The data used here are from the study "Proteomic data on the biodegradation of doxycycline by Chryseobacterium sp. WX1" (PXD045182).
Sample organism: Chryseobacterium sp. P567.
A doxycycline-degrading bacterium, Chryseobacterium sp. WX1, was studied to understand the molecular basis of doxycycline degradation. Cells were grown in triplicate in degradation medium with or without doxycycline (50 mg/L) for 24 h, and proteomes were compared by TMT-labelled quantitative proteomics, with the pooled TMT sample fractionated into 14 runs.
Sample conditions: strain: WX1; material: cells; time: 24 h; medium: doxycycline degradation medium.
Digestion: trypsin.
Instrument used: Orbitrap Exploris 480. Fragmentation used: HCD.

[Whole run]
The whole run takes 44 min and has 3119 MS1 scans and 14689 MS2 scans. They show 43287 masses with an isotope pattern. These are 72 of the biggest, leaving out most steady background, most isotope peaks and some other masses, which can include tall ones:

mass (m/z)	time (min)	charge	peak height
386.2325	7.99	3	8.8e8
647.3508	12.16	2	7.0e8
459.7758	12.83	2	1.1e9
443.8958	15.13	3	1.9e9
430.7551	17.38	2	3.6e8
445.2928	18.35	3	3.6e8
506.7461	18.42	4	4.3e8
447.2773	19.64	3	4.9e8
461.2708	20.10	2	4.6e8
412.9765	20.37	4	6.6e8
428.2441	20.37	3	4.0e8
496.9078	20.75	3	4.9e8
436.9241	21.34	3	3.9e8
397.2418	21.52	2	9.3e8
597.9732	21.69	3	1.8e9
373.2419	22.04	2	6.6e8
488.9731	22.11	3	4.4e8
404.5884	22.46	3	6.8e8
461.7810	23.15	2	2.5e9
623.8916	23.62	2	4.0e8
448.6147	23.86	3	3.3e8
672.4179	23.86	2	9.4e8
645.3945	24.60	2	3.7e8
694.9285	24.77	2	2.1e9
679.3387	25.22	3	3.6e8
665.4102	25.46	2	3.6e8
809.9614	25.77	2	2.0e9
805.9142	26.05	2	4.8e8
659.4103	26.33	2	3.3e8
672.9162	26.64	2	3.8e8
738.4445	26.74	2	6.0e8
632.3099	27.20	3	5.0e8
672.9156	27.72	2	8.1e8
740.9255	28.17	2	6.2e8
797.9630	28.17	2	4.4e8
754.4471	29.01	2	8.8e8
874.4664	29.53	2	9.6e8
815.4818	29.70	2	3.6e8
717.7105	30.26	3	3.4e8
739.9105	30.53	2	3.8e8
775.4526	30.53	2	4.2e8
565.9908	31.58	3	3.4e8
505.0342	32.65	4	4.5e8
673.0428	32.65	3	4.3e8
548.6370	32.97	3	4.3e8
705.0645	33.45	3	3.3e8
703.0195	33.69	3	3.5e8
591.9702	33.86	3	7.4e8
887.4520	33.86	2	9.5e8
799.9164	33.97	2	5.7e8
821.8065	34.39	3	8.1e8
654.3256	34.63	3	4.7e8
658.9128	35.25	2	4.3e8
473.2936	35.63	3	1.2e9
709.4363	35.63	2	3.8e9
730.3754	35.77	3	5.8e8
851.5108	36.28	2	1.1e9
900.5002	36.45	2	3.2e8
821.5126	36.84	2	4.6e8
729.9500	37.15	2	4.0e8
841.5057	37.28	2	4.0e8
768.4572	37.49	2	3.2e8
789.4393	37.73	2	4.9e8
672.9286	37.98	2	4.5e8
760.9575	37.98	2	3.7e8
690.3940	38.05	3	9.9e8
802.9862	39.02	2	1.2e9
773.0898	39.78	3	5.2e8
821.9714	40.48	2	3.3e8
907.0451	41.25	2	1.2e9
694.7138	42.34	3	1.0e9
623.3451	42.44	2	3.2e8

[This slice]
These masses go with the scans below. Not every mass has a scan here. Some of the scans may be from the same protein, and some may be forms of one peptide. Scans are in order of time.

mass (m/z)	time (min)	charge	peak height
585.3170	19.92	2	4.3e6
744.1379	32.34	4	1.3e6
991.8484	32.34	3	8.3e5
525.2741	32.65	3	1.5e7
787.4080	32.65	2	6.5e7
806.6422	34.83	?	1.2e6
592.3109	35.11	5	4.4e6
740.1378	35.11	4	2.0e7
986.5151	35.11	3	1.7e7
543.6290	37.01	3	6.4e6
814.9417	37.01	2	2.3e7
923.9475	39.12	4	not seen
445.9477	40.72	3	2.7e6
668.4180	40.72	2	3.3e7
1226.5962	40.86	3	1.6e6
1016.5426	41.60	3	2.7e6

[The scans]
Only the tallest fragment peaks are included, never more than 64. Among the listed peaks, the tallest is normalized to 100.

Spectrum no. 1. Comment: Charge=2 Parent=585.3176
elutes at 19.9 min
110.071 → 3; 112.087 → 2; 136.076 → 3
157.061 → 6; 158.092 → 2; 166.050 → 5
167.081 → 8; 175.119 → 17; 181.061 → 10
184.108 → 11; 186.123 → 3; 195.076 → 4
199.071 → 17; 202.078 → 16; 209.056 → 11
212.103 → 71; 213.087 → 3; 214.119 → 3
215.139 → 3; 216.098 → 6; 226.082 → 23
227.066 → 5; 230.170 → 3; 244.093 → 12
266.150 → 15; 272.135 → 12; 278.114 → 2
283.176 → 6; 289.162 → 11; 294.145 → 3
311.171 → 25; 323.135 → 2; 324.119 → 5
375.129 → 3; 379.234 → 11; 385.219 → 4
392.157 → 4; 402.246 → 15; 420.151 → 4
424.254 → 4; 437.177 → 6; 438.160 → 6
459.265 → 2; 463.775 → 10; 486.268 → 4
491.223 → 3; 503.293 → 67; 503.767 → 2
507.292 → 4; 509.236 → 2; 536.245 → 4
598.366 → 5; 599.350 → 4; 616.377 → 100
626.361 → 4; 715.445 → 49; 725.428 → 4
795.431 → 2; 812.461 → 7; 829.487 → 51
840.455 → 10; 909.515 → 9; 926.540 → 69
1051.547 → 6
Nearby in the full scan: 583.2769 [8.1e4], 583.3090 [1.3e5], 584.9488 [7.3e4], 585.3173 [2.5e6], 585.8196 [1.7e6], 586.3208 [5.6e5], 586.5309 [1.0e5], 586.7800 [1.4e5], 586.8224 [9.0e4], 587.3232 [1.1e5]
Match: ENPNVLTINR (99%)
What each peak is:
y1: 175.119
y2: 289.162
y3: 402.246
y4: 503.293
y5: 616.377
y6: 715.445
y7: 829.487
y8: 926.540
y8^2: 463.775
b2: 244.093
y1-17: 158.092
y2-17: 272.135
y3-17: 385.219
y4-17: 486.268
y5-18: 598.366
y5-17: 599.350
y7-17: 812.461
y8-17: 909.515
b2-18: 226.082
b2-17: 227.066
b3-18: 323.135
b3-17: 324.119
b4-18: 437.177
b4-17: 438.160
b5-18: 536.245
a2: 216.098
internal NP-28: 184.108
internal NV-28: 186.123
internal NP: 212.103
internal NV: 214.119
internal LT: 215.139
internal PNV: 311.171
internal PNVL: 424.254
R-17 immonium: 112.087

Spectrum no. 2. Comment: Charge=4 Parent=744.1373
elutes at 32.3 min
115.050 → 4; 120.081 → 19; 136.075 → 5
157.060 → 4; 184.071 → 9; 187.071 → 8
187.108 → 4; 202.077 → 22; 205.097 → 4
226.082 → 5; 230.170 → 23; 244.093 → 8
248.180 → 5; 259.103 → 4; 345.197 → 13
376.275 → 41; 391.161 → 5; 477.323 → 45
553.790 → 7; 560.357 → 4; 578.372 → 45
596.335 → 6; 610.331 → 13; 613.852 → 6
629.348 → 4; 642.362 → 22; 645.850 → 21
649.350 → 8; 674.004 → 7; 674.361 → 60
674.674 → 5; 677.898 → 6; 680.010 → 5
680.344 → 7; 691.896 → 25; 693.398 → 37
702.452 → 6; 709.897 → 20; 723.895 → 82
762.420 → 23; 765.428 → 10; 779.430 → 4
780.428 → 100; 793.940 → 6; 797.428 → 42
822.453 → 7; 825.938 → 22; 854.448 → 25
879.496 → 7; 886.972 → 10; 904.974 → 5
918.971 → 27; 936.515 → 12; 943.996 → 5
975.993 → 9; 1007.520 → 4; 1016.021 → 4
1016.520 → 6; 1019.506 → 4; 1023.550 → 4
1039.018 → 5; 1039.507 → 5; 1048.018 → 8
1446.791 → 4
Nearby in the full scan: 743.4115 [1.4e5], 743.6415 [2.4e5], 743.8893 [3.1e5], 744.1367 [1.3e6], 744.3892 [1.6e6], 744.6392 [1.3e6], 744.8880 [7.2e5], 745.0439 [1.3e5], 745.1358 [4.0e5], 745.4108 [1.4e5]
Match: (+229.16)-DK(+229.16)PM(+15.99)C(+57.02)IAGVFGGENSGVSDTTK(+229.16) (99%)
What each peak is:
y1: 376.275
y2: 477.323
y3: 578.372
y4: 693.398
y5: 780.428
y6: 879.496
y7: 936.515
y8: 1023.550
b1: 345.197
b2: 702.452
b5^2: 553.790
b6^2: 610.331
b7^2: 645.850
b8^2: 674.361
b9: 1446.791
b9^2: 723.895
b10^2: 797.428
b11^2: 825.938
b12^2: 854.448
b13^2: 918.971
b14^2: 975.993
b15^2: 1019.506
b16^2: 1048.018
y3-18: 560.357
y5-18: 762.420
b16-18^2: 1039.018
b16-17^2: 1039.507
internal GG: 115.050
internal GE: 187.071
internal VS: 187.108
internal FG: 205.097
internal EN-18: 226.082
internal EN: 244.093
internal NSG: 259.103
internal FGGE: 391.161
F immonium: 120.081
intact tag: 230.170

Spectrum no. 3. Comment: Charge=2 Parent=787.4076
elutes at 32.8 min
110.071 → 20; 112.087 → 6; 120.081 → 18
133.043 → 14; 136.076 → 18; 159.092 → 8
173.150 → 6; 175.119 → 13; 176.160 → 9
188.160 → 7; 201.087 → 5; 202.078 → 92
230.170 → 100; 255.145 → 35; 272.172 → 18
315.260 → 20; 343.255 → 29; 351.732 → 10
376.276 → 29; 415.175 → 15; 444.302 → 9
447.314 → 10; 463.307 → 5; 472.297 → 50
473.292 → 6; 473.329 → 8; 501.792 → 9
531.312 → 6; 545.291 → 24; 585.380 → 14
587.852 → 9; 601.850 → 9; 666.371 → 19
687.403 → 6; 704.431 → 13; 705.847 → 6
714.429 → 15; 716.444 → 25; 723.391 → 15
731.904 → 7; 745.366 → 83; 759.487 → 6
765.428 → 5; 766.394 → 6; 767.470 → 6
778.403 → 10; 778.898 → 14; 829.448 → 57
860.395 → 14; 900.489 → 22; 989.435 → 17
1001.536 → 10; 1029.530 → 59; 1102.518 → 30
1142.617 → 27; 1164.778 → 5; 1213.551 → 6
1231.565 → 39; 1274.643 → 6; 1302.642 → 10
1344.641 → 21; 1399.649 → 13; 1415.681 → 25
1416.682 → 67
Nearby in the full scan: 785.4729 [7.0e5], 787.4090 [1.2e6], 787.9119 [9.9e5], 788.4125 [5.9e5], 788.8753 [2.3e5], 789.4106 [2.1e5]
Match: (+229.16)-LEIEDAELC(+57.02)PR (99%)
What each peak is:
y1: 175.119
y2: 272.172
y4: 545.291
y6: 745.366
y7: 860.395
y8: 989.435
y9: 1102.518
y10: 1231.565
b1: 343.255
b2: 472.297
b3: 585.380
b4: 714.429
b5: 829.448
b6: 900.489
b7: 1029.530
b8: 1142.617
b9: 1302.642
y2-17: 255.145
y3-17: 415.175
y10-18: 1213.551
a1: 315.260
a2: 444.302
a7: 1001.536
a9: 1274.643
precursor-18^2: 778.403
precursor-17^2: 778.898
internal AE: 201.087
R-17 immonium: 112.087
C(cam) immonium: 133.043
intact tag: 230.170

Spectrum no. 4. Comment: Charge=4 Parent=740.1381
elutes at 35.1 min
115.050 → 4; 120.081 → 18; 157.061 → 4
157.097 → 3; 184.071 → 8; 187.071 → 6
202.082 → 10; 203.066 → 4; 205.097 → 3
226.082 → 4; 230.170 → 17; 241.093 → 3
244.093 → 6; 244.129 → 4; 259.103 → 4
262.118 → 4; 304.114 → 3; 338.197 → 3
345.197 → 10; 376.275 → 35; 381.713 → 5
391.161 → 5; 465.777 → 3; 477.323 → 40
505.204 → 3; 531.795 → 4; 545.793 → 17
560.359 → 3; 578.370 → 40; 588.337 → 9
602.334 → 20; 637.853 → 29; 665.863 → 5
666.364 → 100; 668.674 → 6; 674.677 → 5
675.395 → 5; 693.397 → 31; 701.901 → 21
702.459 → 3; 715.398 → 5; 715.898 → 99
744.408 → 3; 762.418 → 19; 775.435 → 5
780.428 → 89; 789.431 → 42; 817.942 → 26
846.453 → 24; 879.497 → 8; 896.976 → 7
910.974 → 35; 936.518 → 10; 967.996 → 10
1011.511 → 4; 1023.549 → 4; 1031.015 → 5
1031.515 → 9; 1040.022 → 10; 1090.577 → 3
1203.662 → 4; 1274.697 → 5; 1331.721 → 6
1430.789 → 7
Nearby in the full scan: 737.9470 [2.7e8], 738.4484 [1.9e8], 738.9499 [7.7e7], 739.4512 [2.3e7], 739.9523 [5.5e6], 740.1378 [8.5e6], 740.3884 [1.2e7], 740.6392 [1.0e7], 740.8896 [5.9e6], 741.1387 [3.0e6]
Against scan 2, this peptide measures about 16.00 Da lighter. Recurring here: scan 2's y1, y2, y3, y4, y5, y6, y7 and y8. Shifted by that mass, divided by the ion's charge: that scan's b5^2 to 545.793, b6^2 to 602.334, b7^2 to 637.853, b8^2 to 666.364, b9 to 1430.789.
Match: (+229.16)-DK(+229.16)PMC(+57.02)IAGVFGGENSGVSDTTK(+229.16) (99%)
What each peak is:
y1: 376.275
y2: 477.323
y3: 578.370
y4: 693.397
y5: 780.428
y6: 879.497
y7: 936.518
y8: 1023.549
b1: 345.197
b2: 702.459
b4^2: 465.777
b5: 1090.577
b5^2: 545.793
b6: 1203.662
b6^2: 602.334
b7: 1274.697
b7^2: 637.853
b8: 1331.721
b8^2: 666.364
b9: 1430.789
b9^2: 715.898
b10^2: 789.431
b11^2: 817.942
b12^2: 846.453
b13^2: 910.974
b14^2: 967.996
b15^2: 1011.511
b16^2: 1040.022
y3-18: 560.359
y4-18^2: 338.197
y5-18: 762.418
y5-18^2: 381.713
b16-18^2: 1031.015
b16-17^2: 1031.515
internal GG: 115.050
internal GV: 157.097
internal NS-18: 184.071
internal GE: 187.071
internal NS: 202.082
internal SD: 203.066
internal FG: 205.097
internal EN-18: 226.082
internal NSG-18: 241.093
internal EN: 244.093
internal SGV: 244.129
internal NSG: 259.103
internal FGG: 262.118
internal SDT: 304.114
internal FGGE: 391.161
F immonium: 120.081
intact tag: 230.170

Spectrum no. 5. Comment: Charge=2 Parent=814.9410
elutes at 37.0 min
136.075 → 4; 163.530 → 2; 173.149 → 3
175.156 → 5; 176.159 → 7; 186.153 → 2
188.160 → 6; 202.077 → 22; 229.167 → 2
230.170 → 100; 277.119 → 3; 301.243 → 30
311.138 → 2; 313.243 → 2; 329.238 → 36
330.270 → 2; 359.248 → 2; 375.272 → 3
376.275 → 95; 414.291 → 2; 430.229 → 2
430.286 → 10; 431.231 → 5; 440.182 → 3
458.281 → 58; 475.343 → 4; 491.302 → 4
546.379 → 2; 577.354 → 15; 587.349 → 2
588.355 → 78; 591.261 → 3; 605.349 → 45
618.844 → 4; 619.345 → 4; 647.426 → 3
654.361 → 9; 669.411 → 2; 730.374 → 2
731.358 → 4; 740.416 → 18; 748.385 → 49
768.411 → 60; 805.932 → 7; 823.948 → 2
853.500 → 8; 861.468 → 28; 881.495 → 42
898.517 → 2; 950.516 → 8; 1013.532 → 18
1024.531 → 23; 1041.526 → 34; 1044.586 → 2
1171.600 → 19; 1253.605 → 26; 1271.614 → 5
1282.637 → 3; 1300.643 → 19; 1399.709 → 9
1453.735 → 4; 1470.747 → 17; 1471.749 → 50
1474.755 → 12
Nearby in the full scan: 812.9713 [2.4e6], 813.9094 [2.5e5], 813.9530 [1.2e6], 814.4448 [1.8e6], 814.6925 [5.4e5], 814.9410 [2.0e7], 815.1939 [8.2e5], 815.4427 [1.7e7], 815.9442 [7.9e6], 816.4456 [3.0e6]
Match: (+229.16)-VEFYLC(+57.02)PDK(+229.16) (99%)
What each peak is:
y1: 376.275
y2: 491.302
y3: 588.355
y4: 748.385
y5: 861.468
y6: 1024.531
y7: 1171.600
y8: 1300.643
b1: 329.238
b2: 458.281
b3: 605.349
b4: 768.411
b5: 881.495
b6: 1041.526
b8: 1253.605
y1-17: 359.248
y4-18: 730.374
y4-17: 731.358
y8-18: 1282.637
a1: 301.243
a2: 430.286
a3: 577.354
a4: 740.416
a5: 853.500
a6: 1013.532
precursor-18^2: 805.932
internal EF: 277.119
internal FY: 311.138
internal EFY: 440.182
Y immonium: 136.075
intact tag: 230.170

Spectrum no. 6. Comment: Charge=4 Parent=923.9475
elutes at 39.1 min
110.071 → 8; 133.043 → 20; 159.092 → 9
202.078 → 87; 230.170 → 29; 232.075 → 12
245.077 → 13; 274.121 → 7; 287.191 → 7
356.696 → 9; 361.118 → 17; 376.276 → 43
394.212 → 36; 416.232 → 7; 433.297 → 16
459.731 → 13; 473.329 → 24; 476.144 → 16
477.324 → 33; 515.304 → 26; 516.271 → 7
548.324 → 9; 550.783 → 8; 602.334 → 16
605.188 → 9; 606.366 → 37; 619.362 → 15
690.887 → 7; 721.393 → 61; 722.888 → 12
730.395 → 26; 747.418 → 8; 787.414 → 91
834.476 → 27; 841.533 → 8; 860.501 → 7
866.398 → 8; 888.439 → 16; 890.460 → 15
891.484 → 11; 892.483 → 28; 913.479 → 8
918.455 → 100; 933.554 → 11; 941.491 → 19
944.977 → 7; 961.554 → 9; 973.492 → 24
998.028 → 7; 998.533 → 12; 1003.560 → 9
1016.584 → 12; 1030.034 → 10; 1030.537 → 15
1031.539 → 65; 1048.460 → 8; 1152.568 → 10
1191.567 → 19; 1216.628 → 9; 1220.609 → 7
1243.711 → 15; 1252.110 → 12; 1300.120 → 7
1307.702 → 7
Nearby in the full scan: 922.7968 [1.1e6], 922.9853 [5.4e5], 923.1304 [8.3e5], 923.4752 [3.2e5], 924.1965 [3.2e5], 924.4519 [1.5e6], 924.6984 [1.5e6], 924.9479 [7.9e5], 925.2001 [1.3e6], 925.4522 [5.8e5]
Match: (+229.16)-GEVSQGMIC(+57.02)AEDELGLSDDHGGIMVLDEEK(+229.16) at M+1 (90%)
What each peak is:
y1: 376.276
b1: 287.191
b2: 416.232
b3: 515.304
b4: 602.334
b5: 730.395
b6: 787.414
b7: 918.455
b8: 1031.539
b9: 1191.567
a7: 890.460
internal C(+57.02)AE: 361.118
internal C(+57.02)AED: 476.144
H immonium: 110.071
C(cam) immonium: 133.043
intact tag: 230.170

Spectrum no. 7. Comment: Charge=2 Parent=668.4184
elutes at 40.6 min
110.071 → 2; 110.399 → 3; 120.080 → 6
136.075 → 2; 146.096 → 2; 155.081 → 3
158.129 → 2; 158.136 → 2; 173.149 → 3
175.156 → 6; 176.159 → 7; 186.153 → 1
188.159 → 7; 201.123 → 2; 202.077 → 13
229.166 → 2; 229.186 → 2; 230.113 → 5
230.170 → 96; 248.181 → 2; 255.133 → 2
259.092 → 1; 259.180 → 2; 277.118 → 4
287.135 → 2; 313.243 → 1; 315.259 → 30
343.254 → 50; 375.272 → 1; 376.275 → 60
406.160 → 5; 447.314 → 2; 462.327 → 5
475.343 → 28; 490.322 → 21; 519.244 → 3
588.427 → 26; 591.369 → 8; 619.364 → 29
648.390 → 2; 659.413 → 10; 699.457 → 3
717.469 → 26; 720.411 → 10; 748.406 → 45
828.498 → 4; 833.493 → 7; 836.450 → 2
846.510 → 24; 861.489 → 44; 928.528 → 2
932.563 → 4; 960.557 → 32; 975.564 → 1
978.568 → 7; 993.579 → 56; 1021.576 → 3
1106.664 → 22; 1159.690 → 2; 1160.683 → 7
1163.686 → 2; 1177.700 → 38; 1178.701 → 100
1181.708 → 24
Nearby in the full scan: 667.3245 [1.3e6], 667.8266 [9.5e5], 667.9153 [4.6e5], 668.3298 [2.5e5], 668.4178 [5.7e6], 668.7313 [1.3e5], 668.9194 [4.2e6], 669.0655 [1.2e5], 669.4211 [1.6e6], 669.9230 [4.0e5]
Match: (+229.16)-LFEELVK(+229.16) (99%)
What each peak is:
y1: 376.275
y2: 475.343
y3: 588.427
y4: 717.469
y5: 846.510
y6: 993.579
b1: 343.254
b2: 490.322
b3: 619.364
b4: 748.406
b5: 861.489
b6: 960.557
y4-18: 699.457
y5-18: 828.498
y6-18: 975.564
a1: 315.259
a2: 462.327
a3: 591.369
a4: 720.411
a5: 833.493
a6: 932.563
precursor-18^2: 659.413
internal EE: 259.092
internal FE: 277.118
internal FEE: 406.160
internal FEEL: 519.244
F immonium: 120.080
intact tag: 230.170

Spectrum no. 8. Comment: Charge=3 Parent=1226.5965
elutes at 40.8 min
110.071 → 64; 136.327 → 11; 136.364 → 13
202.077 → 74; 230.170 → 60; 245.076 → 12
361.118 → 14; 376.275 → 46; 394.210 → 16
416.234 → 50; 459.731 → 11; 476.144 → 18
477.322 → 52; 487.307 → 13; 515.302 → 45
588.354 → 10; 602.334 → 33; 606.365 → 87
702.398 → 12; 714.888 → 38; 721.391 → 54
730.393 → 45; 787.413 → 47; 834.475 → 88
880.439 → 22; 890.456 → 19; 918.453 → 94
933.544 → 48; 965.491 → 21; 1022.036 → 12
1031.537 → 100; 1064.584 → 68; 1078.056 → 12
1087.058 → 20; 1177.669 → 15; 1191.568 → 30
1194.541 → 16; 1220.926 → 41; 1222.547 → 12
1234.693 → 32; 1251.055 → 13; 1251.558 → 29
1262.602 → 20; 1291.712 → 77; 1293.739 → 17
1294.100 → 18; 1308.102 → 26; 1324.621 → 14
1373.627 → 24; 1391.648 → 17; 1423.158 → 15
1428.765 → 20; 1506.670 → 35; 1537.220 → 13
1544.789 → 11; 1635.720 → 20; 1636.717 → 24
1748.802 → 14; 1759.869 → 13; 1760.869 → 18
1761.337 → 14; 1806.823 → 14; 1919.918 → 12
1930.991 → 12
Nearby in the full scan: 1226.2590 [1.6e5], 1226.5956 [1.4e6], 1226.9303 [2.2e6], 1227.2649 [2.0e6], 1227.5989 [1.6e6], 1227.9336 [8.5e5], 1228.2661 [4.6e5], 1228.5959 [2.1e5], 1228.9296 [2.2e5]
Match: (+229.16)-GEVSQGMIC(+57.02)AEDELGLSEDHGGIMVLDETK(+229.16) (99%)
What each peak is:
y1: 376.275
y2: 477.322
y3: 606.365
y4: 721.391
y5: 834.475
y6: 933.544
y7: 1064.584
y8: 1177.669
y9: 1234.693
y10: 1291.712
y11: 1428.765
y11^2: 714.888
y14: 1759.869
y14^2: 880.439
y16^2: 965.491
y17^2: 1022.036
b2: 416.234
b3: 515.302
b4: 602.334
b5: 730.393
b6: 787.413
b7: 918.453
b8: 1031.537
b9: 1191.568
b10: 1262.602
b11: 1391.648
b12: 1506.670
b13: 1635.720
b14: 1748.802
b21^2: 1222.547
b22^2: 1251.055
y3-18: 588.354
b11-18: 1373.627
a3: 487.307
a5: 702.398
a7: 890.456
precursor-17^3: 1220.926
internal ED: 245.076
internal C(+57.02)AE: 361.118
internal C(+57.02)AED: 476.144
H immonium: 110.071
intact tag: 230.170
b22^2 M+1: 1251.558
b13 M+1: 1636.717
y14 M+1: 1760.869

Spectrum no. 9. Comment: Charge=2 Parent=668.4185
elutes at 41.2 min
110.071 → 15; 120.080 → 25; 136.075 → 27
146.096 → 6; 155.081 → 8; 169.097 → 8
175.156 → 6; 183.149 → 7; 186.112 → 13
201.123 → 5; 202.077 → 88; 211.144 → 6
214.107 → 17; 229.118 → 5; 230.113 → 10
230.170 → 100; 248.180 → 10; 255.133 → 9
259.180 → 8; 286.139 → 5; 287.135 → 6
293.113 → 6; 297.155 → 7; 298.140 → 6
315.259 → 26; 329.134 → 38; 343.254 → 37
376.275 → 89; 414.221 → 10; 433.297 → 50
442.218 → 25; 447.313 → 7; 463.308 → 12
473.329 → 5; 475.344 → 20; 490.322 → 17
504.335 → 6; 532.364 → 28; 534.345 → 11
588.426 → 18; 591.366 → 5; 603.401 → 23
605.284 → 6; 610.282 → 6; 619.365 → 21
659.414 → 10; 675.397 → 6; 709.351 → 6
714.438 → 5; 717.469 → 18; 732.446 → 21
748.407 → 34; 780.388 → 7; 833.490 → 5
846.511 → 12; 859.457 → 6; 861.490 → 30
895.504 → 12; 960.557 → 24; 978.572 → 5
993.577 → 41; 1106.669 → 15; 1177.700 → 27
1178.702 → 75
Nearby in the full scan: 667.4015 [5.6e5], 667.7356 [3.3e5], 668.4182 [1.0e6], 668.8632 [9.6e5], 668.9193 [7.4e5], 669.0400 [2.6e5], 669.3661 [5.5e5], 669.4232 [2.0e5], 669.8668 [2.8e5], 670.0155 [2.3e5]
The same precursor as scan 7. The peaks in common include scan 7's b5, b6, y1, y2, y3, y4, y5 and y6.
Match: (+229.16)-LFEELVK(+229.16) (98%)
What each peak is:
y1: 376.275
y2: 475.344
y3: 588.426
y4: 717.469
y5: 846.511
y6: 993.577
b1: 343.254
b2: 490.322
b3: 619.365
b4: 748.407
b5: 861.490
b6: 960.557
a1: 315.259
a3: 591.366
a5: 833.490
precursor-18^2: 659.414
F immonium: 120.080
intact tag: 230.170

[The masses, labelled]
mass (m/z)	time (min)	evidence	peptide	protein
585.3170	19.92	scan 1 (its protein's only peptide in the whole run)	ENPNVLTINR	dnaN (rests on one peptide)
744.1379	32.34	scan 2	(+229.16)-DK(+229.16)PM(+15.99)C(+57.02)IAGVFGGENSGVSDTTK(+229.16)	pheT
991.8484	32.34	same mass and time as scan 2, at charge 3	(+229.16)-DK(+229.16)PM(+15.99)C(+57.02)IAGVFGGENSGVSDTTK(+229.16)	pheT
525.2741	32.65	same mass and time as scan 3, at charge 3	(+229.16)-LEIEDAELC(+57.02)PR	pheT
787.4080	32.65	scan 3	(+229.16)-LEIEDAELC(+57.02)PR	pheT
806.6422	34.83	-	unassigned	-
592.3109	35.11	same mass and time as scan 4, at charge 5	(+229.16)-DK(+229.16)PMC(+57.02)IAGVFGGENSGVSDTTK(+229.16)	pheT
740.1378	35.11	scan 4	(+229.16)-DK(+229.16)PMC(+57.02)IAGVFGGENSGVSDTTK(+229.16)	pheT
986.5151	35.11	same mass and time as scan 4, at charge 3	(+229.16)-DK(+229.16)PMC(+57.02)IAGVFGGENSGVSDTTK(+229.16)	pheT
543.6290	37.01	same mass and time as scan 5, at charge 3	(+229.16)-VEFYLC(+57.02)PDK(+229.16)	DUF3037 domain-containing protein (A0A1Z3W8M5)
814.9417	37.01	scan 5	(+229.16)-VEFYLC(+57.02)PDK(+229.16)	DUF3037 domain-containing protein (A0A1Z3W8M5)
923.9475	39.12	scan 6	(+229.16)-GEVSQGMIC(+57.02)AEDELGLSDDHGGIMVLDEEK(+229.16) at M+1	a variant or close relative of pheT
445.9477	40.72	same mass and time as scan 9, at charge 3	(+229.16)-LFEELVK(+229.16)	DUF3037 domain-containing protein (A0A1Z3W8M5)
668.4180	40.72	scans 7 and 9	(+229.16)-LFEELVK(+229.16)	DUF3037 domain-containing protein (A0A1Z3W8M5)
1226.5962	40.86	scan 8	(+229.16)-GEVSQGMIC(+57.02)AEDELGLSEDHGGIMVLDETK(+229.16)	a variant or close relative of pheT
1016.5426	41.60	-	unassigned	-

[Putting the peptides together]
- Scans 2, 3, 4, 6 and 8: 4 peptides of Phenylalanine--tRNA ligase beta subunit (pheT, A0A411DMG8, Chryseobacterium indologenes) or of its close relatives.
- Scans 5, 7 and 9: 2 peptides of DUF3037 domain-containing protein (EG352_20205, A0A1Z3W8M5, Chryseobacterium indologenes). These scans cover residues 40-48 and 121-127 of its 127 residues.